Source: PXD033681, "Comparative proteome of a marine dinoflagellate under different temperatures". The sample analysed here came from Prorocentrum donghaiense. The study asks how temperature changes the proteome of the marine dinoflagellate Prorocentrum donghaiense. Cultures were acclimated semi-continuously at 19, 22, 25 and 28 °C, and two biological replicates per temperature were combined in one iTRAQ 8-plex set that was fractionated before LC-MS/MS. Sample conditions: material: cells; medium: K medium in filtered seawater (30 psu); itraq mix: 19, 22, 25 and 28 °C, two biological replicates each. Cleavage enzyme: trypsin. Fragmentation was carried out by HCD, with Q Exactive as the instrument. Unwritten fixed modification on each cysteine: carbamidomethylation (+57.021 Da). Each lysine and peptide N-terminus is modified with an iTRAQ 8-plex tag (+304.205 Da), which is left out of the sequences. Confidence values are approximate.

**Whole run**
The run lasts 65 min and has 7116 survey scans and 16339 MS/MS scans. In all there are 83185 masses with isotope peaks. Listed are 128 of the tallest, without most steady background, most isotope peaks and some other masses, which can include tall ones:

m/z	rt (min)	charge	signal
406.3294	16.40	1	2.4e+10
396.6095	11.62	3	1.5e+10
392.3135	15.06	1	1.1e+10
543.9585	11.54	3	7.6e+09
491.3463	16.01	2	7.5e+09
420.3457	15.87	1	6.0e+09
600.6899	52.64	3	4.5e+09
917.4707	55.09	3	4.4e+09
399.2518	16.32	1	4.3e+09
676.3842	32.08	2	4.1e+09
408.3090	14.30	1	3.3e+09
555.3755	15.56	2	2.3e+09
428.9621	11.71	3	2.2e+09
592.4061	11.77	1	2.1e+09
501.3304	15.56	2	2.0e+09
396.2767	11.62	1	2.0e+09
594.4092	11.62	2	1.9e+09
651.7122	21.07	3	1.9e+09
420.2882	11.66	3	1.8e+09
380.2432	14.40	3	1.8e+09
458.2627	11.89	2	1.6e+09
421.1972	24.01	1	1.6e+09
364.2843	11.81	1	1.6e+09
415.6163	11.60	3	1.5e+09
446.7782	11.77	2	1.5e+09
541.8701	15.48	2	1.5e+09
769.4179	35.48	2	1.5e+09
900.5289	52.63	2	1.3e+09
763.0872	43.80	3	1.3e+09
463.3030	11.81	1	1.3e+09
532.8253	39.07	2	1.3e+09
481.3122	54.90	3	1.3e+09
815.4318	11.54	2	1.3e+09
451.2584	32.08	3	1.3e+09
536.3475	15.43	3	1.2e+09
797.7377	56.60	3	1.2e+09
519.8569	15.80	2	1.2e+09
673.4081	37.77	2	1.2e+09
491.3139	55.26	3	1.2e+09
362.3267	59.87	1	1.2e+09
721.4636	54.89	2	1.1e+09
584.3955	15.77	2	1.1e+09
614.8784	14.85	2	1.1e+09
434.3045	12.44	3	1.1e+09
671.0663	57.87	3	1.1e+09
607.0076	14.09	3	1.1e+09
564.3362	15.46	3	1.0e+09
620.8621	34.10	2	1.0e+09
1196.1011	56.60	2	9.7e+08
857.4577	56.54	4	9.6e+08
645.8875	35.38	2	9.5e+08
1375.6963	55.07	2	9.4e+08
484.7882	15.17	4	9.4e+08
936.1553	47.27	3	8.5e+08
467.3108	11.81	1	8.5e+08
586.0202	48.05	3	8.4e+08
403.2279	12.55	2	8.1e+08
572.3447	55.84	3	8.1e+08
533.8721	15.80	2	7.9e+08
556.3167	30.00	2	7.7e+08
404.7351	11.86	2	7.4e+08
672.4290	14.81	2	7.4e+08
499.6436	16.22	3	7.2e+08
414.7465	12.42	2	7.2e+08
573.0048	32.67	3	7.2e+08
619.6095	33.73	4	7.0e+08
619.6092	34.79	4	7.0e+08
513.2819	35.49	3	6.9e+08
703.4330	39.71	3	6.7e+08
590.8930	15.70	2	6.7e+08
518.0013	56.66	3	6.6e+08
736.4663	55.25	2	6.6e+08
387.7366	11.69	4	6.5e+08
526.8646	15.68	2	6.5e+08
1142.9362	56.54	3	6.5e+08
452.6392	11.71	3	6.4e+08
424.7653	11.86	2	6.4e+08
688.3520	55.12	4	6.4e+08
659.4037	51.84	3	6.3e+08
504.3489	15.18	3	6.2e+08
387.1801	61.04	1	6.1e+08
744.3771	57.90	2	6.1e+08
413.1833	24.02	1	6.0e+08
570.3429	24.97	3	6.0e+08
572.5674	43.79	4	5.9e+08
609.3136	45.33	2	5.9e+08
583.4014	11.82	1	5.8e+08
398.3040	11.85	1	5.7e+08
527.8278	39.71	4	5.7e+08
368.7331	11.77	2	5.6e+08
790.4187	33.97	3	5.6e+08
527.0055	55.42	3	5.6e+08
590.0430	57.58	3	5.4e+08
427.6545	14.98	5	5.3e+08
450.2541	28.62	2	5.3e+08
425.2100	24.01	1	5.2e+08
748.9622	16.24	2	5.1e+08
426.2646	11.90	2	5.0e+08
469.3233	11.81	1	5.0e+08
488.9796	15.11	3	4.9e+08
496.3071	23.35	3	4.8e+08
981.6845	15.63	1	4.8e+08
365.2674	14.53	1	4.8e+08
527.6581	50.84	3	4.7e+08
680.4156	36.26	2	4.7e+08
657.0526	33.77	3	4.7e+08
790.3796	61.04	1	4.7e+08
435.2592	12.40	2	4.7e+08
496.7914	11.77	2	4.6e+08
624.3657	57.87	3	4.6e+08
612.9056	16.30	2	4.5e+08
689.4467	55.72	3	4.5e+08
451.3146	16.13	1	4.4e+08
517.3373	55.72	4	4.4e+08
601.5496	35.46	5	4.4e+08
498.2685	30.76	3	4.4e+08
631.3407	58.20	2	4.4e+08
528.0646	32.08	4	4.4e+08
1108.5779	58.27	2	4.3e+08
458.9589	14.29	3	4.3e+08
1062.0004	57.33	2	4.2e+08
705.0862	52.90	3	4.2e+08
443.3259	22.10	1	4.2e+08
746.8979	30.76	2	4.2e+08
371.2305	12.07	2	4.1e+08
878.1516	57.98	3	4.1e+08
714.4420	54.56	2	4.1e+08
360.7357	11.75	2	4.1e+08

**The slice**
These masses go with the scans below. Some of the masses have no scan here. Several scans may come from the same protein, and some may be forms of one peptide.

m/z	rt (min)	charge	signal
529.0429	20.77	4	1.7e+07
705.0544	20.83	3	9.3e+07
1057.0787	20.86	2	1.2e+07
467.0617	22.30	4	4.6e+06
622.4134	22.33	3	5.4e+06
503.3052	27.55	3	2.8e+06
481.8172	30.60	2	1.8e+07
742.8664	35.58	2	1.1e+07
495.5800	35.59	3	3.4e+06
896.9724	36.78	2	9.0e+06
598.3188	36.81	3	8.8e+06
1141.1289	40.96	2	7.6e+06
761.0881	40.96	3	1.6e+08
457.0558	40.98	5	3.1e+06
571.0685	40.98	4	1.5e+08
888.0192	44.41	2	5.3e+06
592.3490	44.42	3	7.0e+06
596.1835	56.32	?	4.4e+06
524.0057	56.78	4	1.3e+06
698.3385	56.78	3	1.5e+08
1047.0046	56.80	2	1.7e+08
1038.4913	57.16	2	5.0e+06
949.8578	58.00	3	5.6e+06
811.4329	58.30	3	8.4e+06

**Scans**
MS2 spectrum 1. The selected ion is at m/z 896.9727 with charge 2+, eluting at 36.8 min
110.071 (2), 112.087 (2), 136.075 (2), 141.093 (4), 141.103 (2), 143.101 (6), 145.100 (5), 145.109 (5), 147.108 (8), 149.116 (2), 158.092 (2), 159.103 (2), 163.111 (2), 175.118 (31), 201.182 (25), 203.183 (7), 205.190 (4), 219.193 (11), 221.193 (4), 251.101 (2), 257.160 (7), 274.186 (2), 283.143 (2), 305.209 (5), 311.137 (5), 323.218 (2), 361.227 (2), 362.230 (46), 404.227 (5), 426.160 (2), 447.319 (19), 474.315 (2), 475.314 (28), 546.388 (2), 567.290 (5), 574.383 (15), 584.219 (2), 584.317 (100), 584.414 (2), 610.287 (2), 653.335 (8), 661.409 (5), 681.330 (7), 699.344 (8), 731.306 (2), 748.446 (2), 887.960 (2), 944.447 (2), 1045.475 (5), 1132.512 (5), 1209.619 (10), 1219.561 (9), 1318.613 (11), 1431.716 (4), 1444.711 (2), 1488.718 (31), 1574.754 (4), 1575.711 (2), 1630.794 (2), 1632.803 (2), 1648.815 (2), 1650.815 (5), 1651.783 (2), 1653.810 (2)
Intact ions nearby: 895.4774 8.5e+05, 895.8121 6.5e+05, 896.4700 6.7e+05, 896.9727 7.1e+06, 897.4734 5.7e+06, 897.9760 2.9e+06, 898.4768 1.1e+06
Call: GIVSSTTGSN(deam)YFVR (very strong)
Protein: AAA+ ATPase domain-containing protein (PCOR1329_LOCUS32824, A0ABN9SV23, Prorocentrum cordatum)
Assigned peaks:
ion	m/z
imm R-NH3	112.09
imm Y	136.08
y1-NH3	158.09
y1	175.12
y2-NH3	257.16
y2	274.19
int. YF-CO	283.14
tag ion	305.21
int. YF	311.14
b1	362.23
y3-NH3	404.23
a2	447.32
b2	475.31
a3	546.39
y4-NH3	567.29
b3	574.38
y4	584.32
y11++	610.29
b4	661.41
y5	699.34
b5	748.45
prec-H2O++	887.96
y8	944.45
y9	1045.48
y10	1132.51
b10	1209.62
y11	1219.56
y12	1318.61
y13	1431.72

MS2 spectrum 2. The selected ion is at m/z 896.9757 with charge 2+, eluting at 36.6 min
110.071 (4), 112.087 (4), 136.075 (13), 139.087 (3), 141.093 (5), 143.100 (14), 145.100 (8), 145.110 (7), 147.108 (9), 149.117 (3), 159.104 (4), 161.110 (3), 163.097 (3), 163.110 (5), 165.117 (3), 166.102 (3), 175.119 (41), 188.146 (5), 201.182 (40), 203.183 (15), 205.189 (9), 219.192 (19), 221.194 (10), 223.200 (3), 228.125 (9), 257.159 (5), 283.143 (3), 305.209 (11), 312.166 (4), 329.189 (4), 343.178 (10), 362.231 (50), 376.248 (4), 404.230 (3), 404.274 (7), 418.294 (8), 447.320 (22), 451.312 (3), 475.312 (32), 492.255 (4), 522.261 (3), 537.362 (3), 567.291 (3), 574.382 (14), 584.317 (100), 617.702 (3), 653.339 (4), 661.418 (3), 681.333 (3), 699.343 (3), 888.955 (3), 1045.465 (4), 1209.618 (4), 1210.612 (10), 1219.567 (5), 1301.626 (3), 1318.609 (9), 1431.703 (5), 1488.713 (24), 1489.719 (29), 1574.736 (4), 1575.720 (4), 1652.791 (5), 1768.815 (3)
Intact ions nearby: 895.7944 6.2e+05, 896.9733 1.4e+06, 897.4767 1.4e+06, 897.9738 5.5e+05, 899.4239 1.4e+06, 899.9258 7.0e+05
The same precursor as scan 1 and at about the same time. The peaks in common include scan 1's b4, b10, y1, y4, y5, y11, y12 and y13.
Call: GIVSSTTGSN(deam)YFVR (very strong)
Protein: AAA+ ATPase domain-containing protein (PCOR1329_LOCUS32824, A0ABN9SV23, Prorocentrum cordatum)
Assigned peaks:
ion	m/z
imm R-NH3	112.09
imm Y	136.08
y1	175.12
y2-NH3	257.16
tag ion	305.21
b1	362.23
y3-NH3	404.23
a2	447.32
b2	475.31
y4-NH3	567.29
b3	574.38
y4	584.32
b4	661.42
y5	699.34
b10	1209.62
y11	1219.57
y12-NH3	1301.63
y12	1318.61
y13	1431.70

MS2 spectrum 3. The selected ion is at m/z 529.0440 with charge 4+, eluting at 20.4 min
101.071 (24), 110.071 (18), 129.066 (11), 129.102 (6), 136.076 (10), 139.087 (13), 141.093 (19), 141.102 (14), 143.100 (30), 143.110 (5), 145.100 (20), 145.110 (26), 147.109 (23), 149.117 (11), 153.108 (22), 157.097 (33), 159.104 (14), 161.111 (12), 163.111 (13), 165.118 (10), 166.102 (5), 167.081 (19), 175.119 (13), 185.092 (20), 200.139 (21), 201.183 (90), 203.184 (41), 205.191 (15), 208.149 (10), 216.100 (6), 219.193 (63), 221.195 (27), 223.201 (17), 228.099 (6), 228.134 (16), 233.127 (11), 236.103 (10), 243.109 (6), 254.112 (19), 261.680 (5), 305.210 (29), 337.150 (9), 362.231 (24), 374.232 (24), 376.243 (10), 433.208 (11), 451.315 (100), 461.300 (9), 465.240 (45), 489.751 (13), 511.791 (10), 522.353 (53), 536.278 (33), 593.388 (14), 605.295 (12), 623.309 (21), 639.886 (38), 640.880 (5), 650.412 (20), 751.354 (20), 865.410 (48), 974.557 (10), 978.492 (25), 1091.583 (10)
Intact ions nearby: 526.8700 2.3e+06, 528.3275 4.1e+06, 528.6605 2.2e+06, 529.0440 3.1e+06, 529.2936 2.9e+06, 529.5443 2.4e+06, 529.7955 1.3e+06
Call: CASQNIIPSSTGAAK (very strong)
Protein: Glyceraldehyde-3-phosphate dehydrogenase (PCOR1329_LOCUS39799, A0ABN9TLY5, Prorocentrum cordatum)
Assigned peaks:
ion	m/z
imm Q	101.07
y2++	261.68
tag ion	305.21
y1	451.32
b1	465.24
y8++	511.79
y2	522.35
b2	536.28
y3	593.39
b3-H2O	605.30
b3	623.31
y4	650.41
b5	865.41
b6	978.49
b7	1091.58

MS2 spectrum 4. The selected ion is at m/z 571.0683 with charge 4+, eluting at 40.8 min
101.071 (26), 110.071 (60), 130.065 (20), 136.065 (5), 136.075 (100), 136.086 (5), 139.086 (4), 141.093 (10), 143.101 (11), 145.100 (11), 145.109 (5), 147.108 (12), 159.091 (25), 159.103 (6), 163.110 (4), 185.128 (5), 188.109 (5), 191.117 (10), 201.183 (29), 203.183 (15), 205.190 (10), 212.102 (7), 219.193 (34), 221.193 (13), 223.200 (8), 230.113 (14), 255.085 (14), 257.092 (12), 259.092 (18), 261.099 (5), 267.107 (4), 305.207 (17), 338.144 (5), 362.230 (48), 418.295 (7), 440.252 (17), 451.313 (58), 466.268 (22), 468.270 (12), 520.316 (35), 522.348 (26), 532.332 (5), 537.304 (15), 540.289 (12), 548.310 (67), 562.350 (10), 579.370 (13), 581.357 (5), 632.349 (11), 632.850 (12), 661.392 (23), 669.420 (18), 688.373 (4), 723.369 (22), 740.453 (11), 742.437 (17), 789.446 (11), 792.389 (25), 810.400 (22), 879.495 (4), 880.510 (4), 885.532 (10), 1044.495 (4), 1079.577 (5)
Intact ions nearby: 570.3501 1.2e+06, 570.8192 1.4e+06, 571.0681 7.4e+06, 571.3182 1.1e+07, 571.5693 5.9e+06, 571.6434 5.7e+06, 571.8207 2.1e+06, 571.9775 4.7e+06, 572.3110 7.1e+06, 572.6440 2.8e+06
Call: GWLQTQAIAEHYQK (very strong)
Protein: Uncharacterized protein (PCOR1329_LOCUS64377, A0ABN9W615, Prorocentrum cordatum)
Assigned peaks:
ion	m/z
imm Q	101.07
imm H	110.07
imm Y	136.08
imm W	159.09
int. AI	185.13
int. QT-H2O	212.10
int. QT	230.11
int. EH	267.11
int. AEH	338.14
b1	362.23
y4++	440.25
y1	451.31
a2	520.32
y6++	540.29
b2	548.31
y2-NH3	562.35
y2	579.37
y8++	632.35
y8++ isotope	632.85
b3	661.39
y3	742.44
b4	789.45
y4	879.50
y6	1079.58

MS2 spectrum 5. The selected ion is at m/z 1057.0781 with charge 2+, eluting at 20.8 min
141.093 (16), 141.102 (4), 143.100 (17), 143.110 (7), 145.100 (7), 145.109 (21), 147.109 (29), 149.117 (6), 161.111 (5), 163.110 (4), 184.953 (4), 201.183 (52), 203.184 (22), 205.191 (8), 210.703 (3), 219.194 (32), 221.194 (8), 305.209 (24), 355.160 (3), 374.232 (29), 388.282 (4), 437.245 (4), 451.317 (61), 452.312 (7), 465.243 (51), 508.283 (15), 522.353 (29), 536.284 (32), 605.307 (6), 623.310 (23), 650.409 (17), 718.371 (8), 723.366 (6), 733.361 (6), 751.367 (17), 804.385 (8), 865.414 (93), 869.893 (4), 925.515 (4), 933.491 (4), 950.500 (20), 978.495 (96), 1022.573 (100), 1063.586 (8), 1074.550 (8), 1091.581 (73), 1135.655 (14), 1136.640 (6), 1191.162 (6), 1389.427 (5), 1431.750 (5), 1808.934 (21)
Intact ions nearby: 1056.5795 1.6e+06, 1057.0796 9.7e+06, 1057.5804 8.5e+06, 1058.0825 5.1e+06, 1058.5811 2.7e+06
The same neutral mass as scan 3, at another charge and at about the same time. The peaks in common include that scan's b2, b3, b5, b6, b7, y1, y2 and y4.
Call: CASQNIIPSSTGAAK (very strong)
Protein: Glyceraldehyde-3-phosphate dehydrogenase (PCOR1329_LOCUS39799, A0ABN9TLY5, Prorocentrum cordatum)
Assigned peaks:
ion	m/z
tag ion	305.21
a1	437.25
y1	451.32
b1	465.24
a2	508.28
y2	522.35
b2	536.28
b3-H2O	605.31
b3	623.31
y4	650.41
b4-H2O	733.36
b4	751.37
b5	865.41
y7	925.52
a6	950.50
b6	978.50
y8	1022.57
a7	1063.59
b7-NH3	1074.55
b7	1091.58
y9	1135.66

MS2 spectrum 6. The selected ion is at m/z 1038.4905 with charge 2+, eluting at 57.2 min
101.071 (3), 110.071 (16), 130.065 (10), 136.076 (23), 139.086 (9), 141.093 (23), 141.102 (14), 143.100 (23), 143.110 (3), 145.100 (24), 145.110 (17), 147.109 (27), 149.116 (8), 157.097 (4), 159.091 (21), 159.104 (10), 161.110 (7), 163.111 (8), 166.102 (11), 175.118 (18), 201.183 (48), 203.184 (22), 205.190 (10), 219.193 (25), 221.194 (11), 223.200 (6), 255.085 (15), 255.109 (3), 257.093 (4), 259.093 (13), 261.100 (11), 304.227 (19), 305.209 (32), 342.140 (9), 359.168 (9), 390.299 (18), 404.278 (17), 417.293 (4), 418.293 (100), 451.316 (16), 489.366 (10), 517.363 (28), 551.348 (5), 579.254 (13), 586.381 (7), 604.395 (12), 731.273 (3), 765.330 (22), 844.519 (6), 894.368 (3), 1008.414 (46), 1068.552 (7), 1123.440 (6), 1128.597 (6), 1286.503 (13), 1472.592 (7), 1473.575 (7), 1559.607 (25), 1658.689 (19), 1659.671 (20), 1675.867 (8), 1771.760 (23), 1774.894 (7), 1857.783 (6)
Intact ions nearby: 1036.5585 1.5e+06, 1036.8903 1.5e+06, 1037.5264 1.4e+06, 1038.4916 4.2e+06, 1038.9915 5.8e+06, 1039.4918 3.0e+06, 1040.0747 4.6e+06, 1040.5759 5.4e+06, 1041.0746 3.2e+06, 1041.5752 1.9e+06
Call: LVSWYDNEWGYSN(-nh3)R (moderate)
Protein: Glyceraldehyde-3-phosphate dehydrogenase (PCOR1329_LOCUS39799, A0ABN9TLY5, Prorocentrum cordatum), if the peptide is right
Assigned peaks:
ion	m/z
imm Y	136.08
imm W	159.09
y1	175.12
y2-NH3	255.11
tag ion	305.21
y3-NH3	342.14
y3	359.17
a1	390.30
b1	418.29
a2	489.37
b2	517.36
y5	579.25
b3-H2O	586.38
b3	604.40
y6	765.33
y7	894.37
y8	1008.41
b6	1068.55
y9	1123.44
y10	1286.50
y11	1472.59
y12	1559.61
y13	1658.69

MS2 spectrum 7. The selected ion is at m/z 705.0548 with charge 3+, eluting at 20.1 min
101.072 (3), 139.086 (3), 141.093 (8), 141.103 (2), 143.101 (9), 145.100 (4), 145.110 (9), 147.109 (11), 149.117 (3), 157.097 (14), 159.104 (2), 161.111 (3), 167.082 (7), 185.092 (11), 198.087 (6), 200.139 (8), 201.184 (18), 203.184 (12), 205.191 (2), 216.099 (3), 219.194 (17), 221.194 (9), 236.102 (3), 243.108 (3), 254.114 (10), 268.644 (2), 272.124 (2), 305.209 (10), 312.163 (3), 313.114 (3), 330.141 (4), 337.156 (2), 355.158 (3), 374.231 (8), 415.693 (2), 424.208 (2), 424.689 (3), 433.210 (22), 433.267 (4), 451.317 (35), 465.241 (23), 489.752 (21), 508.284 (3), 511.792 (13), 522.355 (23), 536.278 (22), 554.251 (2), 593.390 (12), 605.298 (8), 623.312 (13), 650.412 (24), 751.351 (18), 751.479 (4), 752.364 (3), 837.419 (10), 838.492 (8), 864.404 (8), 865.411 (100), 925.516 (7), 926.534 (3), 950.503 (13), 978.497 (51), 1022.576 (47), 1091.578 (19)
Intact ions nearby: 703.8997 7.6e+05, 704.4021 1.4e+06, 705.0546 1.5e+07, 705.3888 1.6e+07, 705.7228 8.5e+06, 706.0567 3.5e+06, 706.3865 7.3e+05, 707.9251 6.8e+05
Same neutral mass as scan 5, in a different charge state. The peaks in common include that scan's b5, b6, b7, y1, y2, y4, y7 and y8.
Call: CASQNIIPSSTGAAK (very strong)
Protein: Glyceraldehyde-3-phosphate dehydrogenase (PCOR1329_LOCUS39799, A0ABN9TLY5, Prorocentrum cordatum)
Assigned peaks:
ion	m/z
imm Q	101.07
int. PS-CO	157.10
int. PS-H2O	167.08
int. PS	185.09
int. SQ-H2O	198.09
int. SQ	216.10
int. QN	243.11
int. PSS-H2O	254.11
int. PSS	272.12
tag ion	305.21
int. SQN	330.14
y1	451.32
b1	465.24
a2	508.28
y8++	511.79
y2	522.36
b2	536.28
y3	593.39
b3-H2O	605.30
b3	623.31
y4	650.41
a5	837.42
y6	838.49
b5	865.41
y7	925.52
a6	950.50
b6	978.50
y8	1022.58
b7	1091.58

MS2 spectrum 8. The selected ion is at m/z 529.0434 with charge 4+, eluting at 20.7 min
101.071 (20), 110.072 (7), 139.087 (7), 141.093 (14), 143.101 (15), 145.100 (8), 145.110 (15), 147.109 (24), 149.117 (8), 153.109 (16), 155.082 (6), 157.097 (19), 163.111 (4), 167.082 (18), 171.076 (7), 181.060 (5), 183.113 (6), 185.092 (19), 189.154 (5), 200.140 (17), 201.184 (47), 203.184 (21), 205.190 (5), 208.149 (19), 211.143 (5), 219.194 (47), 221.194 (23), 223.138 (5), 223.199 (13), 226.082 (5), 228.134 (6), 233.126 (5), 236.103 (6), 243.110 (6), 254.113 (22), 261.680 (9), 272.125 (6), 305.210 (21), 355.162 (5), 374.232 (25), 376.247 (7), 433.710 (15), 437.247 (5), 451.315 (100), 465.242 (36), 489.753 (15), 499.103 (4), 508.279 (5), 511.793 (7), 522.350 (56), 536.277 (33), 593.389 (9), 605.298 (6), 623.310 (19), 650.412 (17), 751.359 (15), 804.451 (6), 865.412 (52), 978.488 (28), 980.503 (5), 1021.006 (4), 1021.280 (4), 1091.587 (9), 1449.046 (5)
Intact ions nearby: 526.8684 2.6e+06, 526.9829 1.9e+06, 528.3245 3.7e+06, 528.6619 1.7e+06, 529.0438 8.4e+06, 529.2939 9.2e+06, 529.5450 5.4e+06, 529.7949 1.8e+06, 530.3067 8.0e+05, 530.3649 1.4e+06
The same neutral mass as scan 7, at another charge. Recurring here: scan 7's b5, b6, b7, y1, y2, y3, y4 and y8++.
Call: CASQNIIPSSTGAAK (very strong)
Protein: Glyceraldehyde-3-phosphate dehydrogenase (PCOR1329_LOCUS39799, A0ABN9TLY5, Prorocentrum cordatum)
Assigned peaks:
ion	m/z
imm Q	101.07
int. PS-CO	157.10
int. PS-H2O	167.08
int. PS	185.09
int. NI-CO	200.14
int. IP	211.14
int. NI	228.13
int. QN	243.11
int. PSS-H2O	254.11
y2++	261.68
int. PSS	272.13
tag ion	305.21
a1	437.25
y1	451.32
b1	465.24
a2	508.28
y8++	511.79
y2	522.35
b2	536.28
y3	593.39
b3-H2O	605.30
b3	623.31
y4	650.41
b4	751.36
b5	865.41
b6	978.49
b7	1091.59

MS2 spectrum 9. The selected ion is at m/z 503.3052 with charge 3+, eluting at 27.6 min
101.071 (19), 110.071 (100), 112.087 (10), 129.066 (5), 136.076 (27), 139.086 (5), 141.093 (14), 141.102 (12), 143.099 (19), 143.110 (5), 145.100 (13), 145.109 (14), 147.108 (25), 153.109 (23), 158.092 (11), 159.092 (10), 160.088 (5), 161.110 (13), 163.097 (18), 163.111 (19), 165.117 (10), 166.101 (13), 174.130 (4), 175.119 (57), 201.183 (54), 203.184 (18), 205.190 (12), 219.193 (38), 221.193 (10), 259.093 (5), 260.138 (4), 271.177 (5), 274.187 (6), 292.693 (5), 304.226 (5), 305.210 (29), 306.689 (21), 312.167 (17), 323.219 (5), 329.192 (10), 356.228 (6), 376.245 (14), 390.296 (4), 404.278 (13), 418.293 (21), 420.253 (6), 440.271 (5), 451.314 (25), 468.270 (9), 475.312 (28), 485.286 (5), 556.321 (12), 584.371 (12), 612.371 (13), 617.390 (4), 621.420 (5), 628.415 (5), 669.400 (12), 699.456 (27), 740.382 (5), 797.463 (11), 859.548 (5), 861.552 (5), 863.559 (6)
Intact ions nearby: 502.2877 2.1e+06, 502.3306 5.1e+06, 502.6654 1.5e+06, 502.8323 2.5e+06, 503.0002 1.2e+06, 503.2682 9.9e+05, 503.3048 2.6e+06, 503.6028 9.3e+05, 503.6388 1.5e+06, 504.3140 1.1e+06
Call: IGHVQLAGVPGR (strong)
Protein: Xylose isomerase-like TIM barrel domain-containing protein (PCOR1329_LOCUS60476, A0ABN9VR32, Prorocentrum cordatum)
Assigned peaks:
ion	m/z
imm Q	101.07
imm H	110.07
imm R-NH3	112.09
y1-NH3	158.09
y1	175.12
tag ion	305.21
b3++	306.69
y3-NH3	312.17
y3	329.19
b4++	356.23
a1	390.30
b1	418.29
b5++	420.25
b2	475.31
y5	485.29
y6	556.32
a3	584.37
b3	612.37
y7	669.40
y8	797.46

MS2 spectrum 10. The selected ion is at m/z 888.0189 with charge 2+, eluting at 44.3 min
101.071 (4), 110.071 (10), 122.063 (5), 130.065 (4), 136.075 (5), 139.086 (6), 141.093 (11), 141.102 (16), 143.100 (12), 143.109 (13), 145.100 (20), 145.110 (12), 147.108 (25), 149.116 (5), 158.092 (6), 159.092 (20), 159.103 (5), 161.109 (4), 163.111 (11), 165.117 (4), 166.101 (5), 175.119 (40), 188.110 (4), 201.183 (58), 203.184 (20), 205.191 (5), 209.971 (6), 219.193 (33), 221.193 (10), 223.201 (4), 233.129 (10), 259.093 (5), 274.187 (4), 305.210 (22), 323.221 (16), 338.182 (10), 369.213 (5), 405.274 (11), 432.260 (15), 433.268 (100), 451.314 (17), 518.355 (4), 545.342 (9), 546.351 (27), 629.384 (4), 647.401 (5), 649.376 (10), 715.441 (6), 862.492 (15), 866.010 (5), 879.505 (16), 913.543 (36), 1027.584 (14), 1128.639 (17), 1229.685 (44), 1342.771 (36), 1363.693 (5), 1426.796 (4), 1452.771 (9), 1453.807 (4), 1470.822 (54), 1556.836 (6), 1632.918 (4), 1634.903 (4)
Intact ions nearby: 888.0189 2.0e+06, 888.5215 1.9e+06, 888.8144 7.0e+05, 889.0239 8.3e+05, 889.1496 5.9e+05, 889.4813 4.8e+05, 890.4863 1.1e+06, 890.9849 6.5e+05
Call: QITTNPTGILGTVR (very strong)
Protein: Uncharacterized protein (PCOR1329_LOCUS26625, A0ABN9S9G2, Prorocentrum cordatum)
Assigned peaks:
ion	m/z
imm Q	101.07
y1-NH3	158.09
y1	175.12
y2	274.19
tag ion	305.21
int. PTGI	369.21
a1	405.27
y4	432.26
b1	433.27
a2	518.36
y5	545.34
b2	546.35
b3-H2O	629.38
b3	647.40
y7	715.44
b5	862.49
prec-NH3++	879.51
y9	913.54
y10	1027.58
y11	1128.64
y12	1229.69
y13	1342.77

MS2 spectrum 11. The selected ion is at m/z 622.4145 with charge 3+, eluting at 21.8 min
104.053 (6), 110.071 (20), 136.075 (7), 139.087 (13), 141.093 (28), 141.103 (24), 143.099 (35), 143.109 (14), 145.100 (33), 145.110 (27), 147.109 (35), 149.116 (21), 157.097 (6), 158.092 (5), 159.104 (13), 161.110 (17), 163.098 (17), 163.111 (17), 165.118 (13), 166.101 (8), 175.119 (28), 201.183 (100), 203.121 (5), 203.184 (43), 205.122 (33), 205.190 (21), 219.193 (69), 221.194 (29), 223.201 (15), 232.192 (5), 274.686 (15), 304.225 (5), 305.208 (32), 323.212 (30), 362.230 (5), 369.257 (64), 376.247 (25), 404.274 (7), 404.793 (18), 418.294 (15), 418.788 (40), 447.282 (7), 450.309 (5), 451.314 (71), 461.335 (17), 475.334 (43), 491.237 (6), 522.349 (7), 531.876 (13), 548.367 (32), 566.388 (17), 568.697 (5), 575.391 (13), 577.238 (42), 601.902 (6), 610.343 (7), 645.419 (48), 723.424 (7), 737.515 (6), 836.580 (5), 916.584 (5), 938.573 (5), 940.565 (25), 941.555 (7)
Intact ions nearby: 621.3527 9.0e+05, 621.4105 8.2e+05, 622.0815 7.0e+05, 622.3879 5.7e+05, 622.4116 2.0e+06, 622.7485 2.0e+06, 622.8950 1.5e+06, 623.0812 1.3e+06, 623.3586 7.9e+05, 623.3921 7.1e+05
Call: KVIISAPPK (very strong)
Protein: Glyceraldehyde-3-phosphate dehydrogenase (PCOR1329_LOCUS39799, A0ABN9TLY5, Prorocentrum cordatum)
Assigned peaks:
ion	m/z
y2++	274.69
tag ion	305.21
y3++	323.21
b1++	369.26
b2++	418.79
y1	451.31
b3++	475.33
b4++	531.88
y2	548.37
b5-H2O++	566.39
b5++	575.39
b6-H2O++	601.90
y3	645.42
b1	737.52
b2	836.58
y6	916.58

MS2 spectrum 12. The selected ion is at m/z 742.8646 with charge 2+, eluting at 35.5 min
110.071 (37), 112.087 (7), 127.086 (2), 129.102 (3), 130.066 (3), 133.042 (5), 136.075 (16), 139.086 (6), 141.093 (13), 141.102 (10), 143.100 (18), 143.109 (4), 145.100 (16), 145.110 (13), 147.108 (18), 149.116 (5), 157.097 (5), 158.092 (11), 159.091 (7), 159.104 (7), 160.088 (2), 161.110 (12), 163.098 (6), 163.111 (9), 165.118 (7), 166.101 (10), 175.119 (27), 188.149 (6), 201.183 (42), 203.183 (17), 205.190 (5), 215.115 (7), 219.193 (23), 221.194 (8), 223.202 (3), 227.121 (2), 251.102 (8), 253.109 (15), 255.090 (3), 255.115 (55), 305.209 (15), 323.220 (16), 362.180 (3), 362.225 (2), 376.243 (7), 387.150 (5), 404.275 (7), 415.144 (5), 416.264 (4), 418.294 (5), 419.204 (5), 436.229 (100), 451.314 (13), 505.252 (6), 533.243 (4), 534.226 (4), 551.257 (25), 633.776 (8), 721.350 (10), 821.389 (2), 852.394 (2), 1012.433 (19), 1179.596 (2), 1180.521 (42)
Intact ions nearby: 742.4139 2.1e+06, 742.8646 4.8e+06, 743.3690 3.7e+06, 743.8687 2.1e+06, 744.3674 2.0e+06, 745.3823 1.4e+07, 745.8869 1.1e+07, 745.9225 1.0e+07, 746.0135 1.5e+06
Call: PACMGIN(deam)GFGR (very strong)
Protein: a variant or close relative of Glyceraldehyde-3-phosphate dehydrogenase (PCOR1329_LOCUS39799, A0ABN9TLY5, Prorocentrum cordatum)
Assigned peaks:
ion	m/z
imm R-NH3	112.09
imm C(cam)	133.04
y1-NH3	158.09
y1	175.12
y2-NH3	215.12
tag ion	305.21
y3-NH3	362.18
y4-NH3	419.20
y4	436.23
y5-NH3	534.23
y5	551.26
b5	821.39
y8	852.39
y9	1012.43

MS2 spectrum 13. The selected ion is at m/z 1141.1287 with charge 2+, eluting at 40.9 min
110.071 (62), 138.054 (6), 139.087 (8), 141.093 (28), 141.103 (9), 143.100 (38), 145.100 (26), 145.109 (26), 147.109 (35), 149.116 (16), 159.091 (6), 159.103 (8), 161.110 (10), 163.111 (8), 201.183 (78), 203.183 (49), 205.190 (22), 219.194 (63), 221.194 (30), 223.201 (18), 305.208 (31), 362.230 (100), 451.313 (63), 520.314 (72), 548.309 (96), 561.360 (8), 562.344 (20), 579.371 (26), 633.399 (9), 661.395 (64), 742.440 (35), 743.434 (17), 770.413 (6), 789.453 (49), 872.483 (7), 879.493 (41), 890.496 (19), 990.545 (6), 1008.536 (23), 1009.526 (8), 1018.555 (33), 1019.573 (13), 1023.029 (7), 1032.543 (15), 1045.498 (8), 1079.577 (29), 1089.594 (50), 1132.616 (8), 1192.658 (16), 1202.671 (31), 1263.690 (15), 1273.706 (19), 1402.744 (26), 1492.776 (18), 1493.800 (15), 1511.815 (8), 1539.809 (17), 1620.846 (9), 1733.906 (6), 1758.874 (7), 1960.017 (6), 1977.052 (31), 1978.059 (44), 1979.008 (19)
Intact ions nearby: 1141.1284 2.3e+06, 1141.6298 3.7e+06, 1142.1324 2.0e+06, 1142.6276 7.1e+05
Same neutral mass as scan 4, at another charge and at about the same time. Shared peaks include that scan's b2, b3, b4, y1, y2, y3, y4 and y6.
Call: GWLQTQAIAEHYQK (very strong)
Protein: Uncharacterized protein (PCOR1329_LOCUS64377, A0ABN9W615, Prorocentrum cordatum)
Assigned peaks:
ion	m/z
imm H	110.07
imm W	159.09
tag ion	305.21
b1	362.23
y1	451.31
a2	520.31
b2	548.31
y2-H2O	561.36
y2-NH3	562.34
y2	579.37
a3	633.40
b3	661.40
y3	742.44
b11++	770.41
b4	789.45
b5-H2O	872.48
y4	879.49
b5	890.50
y5	1008.54
b6	1018.56
y6	1079.58
b7	1089.59
prec-NH3++	1132.62
y7	1192.66
b8	1202.67
y8	1263.69
b9	1273.71
b10	1402.74
y10	1492.78
a11	1511.82
b11	1539.81
y11	1620.85
y12	1733.91

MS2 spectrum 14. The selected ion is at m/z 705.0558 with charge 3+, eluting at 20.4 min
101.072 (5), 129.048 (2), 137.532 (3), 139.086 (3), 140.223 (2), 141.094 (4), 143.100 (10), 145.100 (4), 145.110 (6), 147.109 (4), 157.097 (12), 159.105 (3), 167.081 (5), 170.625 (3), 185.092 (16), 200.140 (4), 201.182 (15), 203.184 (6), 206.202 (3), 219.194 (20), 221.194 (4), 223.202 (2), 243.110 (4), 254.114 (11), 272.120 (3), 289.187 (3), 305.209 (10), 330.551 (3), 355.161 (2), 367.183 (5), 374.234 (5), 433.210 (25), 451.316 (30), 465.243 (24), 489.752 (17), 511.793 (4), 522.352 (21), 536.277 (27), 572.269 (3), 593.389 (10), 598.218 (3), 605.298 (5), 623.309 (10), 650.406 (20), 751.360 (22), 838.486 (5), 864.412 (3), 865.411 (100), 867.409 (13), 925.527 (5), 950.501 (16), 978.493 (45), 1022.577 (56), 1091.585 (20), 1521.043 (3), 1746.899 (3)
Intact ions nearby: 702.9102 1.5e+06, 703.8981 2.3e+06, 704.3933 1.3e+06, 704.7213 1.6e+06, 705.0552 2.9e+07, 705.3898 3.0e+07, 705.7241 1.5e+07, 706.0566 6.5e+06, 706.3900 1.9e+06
Same neutral mass as scan 8, at another charge and at about the same time. Shared peaks include scan 8's b5, b6, b7, y1, y2, y3, y4 and y8++.
Call: CASQNIIPSSTGAAK (very strong)
Protein: Glyceraldehyde-3-phosphate dehydrogenase (PCOR1329_LOCUS39799, A0ABN9TLY5, Prorocentrum cordatum)
Assigned peaks:
ion	m/z
imm Q	101.07
int. PS-CO	157.10
int. PS-H2O	167.08
int. PS	185.09
int. PSS-H2O	254.11
int. PSS	272.12
tag ion	305.21
y1	451.32
b1	465.24
y8++	511.79
y2	522.35
b2	536.28
y3	593.39
b3-H2O	605.30
b3	623.31
y4	650.41
b4	751.36
y6	838.49
b5	865.41
y7	925.53
a6	950.50
b6	978.49
y8	1022.58
b7	1091.59

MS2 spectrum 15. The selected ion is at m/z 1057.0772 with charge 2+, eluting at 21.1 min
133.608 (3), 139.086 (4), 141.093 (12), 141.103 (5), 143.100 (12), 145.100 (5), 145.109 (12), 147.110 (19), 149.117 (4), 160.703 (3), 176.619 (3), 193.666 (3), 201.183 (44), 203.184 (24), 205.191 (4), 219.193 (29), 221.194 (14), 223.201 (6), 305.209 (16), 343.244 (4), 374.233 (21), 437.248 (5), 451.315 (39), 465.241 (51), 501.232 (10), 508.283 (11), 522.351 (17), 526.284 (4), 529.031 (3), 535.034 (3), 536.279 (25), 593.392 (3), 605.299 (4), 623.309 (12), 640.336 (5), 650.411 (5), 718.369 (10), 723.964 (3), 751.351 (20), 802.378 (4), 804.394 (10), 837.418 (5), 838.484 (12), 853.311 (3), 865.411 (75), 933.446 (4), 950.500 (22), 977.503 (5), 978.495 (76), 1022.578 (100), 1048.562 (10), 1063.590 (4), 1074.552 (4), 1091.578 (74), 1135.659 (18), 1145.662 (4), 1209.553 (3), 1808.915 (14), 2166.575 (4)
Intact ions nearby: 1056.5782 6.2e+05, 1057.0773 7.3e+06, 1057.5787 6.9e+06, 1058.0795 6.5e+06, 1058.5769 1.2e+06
Same precursor as scan 5 and at about the same time. Recurring here: scan 5's b5, b6, b7, y1, y2, y4, y8 and y9.
Call: CASQNIIPSSTGAAK (very strong)
Protein: Glyceraldehyde-3-phosphate dehydrogenase (PCOR1329_LOCUS39799, A0ABN9TLY5, Prorocentrum cordatum)
Assigned peaks:
ion	m/z
tag ion	305.21
a1	437.25
y1	451.32
b1	465.24
int. PSSTGA	501.23
a2	508.28
y2	522.35
b2	536.28
y3	593.39
b3-H2O	605.30
b3	623.31
y4	650.41
a5	837.42
y6	838.48
b5	865.41
a6	950.50
b6	978.50
y8	1022.58
prec-NH3++	1048.56
a7	1063.59
b7-NH3	1074.55
b7	1091.58
y9	1135.66

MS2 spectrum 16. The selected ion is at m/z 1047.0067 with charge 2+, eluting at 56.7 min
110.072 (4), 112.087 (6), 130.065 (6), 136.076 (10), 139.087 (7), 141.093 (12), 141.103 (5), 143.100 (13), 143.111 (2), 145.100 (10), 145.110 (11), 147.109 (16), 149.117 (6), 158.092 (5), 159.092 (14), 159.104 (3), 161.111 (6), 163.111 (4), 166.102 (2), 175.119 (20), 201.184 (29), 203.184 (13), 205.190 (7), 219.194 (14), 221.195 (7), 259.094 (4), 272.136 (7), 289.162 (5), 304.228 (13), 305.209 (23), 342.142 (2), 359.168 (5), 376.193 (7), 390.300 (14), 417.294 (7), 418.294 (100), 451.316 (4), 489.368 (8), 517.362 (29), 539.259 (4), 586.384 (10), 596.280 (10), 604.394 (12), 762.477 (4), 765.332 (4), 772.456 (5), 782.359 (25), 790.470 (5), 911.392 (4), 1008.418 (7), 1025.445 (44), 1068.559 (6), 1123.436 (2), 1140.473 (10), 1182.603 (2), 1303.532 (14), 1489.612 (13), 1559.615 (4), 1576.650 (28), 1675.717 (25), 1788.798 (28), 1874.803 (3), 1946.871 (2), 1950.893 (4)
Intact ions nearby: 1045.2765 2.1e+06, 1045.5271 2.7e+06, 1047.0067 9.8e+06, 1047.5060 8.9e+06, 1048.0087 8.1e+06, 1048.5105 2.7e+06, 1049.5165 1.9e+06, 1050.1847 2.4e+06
Call: LVSWYDNEWGYSNR (very strong)
Protein: Glyceraldehyde-3-phosphate dehydrogenase (PCOR1329_LOCUS39799, A0ABN9TLY5, Prorocentrum cordatum)
Assigned peaks:
ion	m/z
imm R-NH3	112.09
imm Y	136.08
y1-NH3	158.09
imm W	159.09
y1	175.12
y2-NH3	272.14
y2	289.16
y3-NH3	359.17
y3	376.19
a1	390.30
b1	418.29
a2	489.37
b2	517.36
y4	539.26
b3-H2O	586.38
y5	596.28
b3	604.39
a4	762.48
y6-NH3	765.33
b4-H2O	772.46
y6	782.36
b4	790.47
y7	911.39
y8-NH3	1008.42
y8	1025.45
b6	1068.56
y9-NH3	1123.44
y9	1140.47
b7	1182.60
y10	1303.53
y11	1489.61
y12-NH3	1559.62
y12	1576.65
y13	1675.72

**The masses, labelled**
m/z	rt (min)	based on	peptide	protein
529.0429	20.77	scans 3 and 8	CASQNIIPSSTGAAK	Glyceraldehyde-3-phosphate dehydrogenase (A0ABN9TLY5)
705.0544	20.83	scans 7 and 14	CASQNIIPSSTGAAK	Glyceraldehyde-3-phosphate dehydrogenase (A0ABN9TLY5)
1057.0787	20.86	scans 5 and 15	CASQNIIPSSTGAAK	Glyceraldehyde-3-phosphate dehydrogenase (A0ABN9TLY5)
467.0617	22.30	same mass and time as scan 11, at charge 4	KVIISAPPK	Glyceraldehyde-3-phosphate dehydrogenase (A0ABN9TLY5)
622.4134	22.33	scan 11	KVIISAPPK	Glyceraldehyde-3-phosphate dehydrogenase (A0ABN9TLY5)
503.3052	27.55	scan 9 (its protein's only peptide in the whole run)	IGHVQLAGVPGR	Xylose isomerase-like TIM barrel domain-containing protein (A0ABN9VR32) (rests on one peptide)
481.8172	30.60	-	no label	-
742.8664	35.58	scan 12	PACMGIN(deam)GFGR	a variant or close relative of Glyceraldehyde-3-phosphate dehydrogenase (A0ABN9TLY5)
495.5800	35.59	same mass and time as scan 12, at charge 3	PACMGIN(deam)GFGR	a variant or close relative of Glyceraldehyde-3-phosphate dehydrogenase (A0ABN9TLY5)
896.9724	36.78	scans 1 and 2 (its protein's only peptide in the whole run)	GIVSSTTGSN(deam)YFVR	AAA+ ATPase domain-containing protein (A0ABN9SV23) (rests on one peptide)
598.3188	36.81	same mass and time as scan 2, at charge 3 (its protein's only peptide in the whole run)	GIVSSTTGSN(deam)YFVR	AAA+ ATPase domain-containing protein (A0ABN9SV23) (rests on one peptide)
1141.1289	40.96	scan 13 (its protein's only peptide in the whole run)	GWLQTQAIAEHYQK	Uncharacterized protein (A0ABN9W615) (rests on one peptide)
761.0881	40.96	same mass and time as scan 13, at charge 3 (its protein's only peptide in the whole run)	GWLQTQAIAEHYQK	Uncharacterized protein (A0ABN9W615) (rests on one peptide)
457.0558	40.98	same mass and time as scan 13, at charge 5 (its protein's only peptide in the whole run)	GWLQTQAIAEHYQK	Uncharacterized protein (A0ABN9W615) (rests on one peptide)
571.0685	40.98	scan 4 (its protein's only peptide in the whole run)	GWLQTQAIAEHYQK	Uncharacterized protein (A0ABN9W615) (rests on one peptide)
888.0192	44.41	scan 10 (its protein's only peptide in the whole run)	QITTNPTGILGTVR	Uncharacterized protein (A0ABN9S9G2) (rests on one peptide)
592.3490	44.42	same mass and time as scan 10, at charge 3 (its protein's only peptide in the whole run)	QITTNPTGILGTVR	Uncharacterized protein (A0ABN9S9G2) (rests on one peptide)
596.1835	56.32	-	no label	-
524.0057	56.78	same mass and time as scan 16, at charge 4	LVSWYDNEWGYSNR	Glyceraldehyde-3-phosphate dehydrogenase (A0ABN9TLY5)
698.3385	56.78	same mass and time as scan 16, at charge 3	LVSWYDNEWGYSNR	Glyceraldehyde-3-phosphate dehydrogenase (A0ABN9TLY5)
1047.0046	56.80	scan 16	LVSWYDNEWGYSNR	Glyceraldehyde-3-phosphate dehydrogenase (A0ABN9TLY5)
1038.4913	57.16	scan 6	LVSWYDNEWGYSN(-nh3)R (uncertain)	Glyceraldehyde-3-phosphate dehydrogenase (A0ABN9TLY5), if the peptide is right
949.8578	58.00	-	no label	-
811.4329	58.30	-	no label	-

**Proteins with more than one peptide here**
- Scans 3, 5, 7, 8, 11, 12, 14, 15 and 16: 4 peptides of Glyceraldehyde-3-phosphate dehydrogenase (PCOR1329_LOCUS39799, A0ABN9TLY5, Prorocentrum cordatum) or of its close relatives. Scan 6 may belong here too.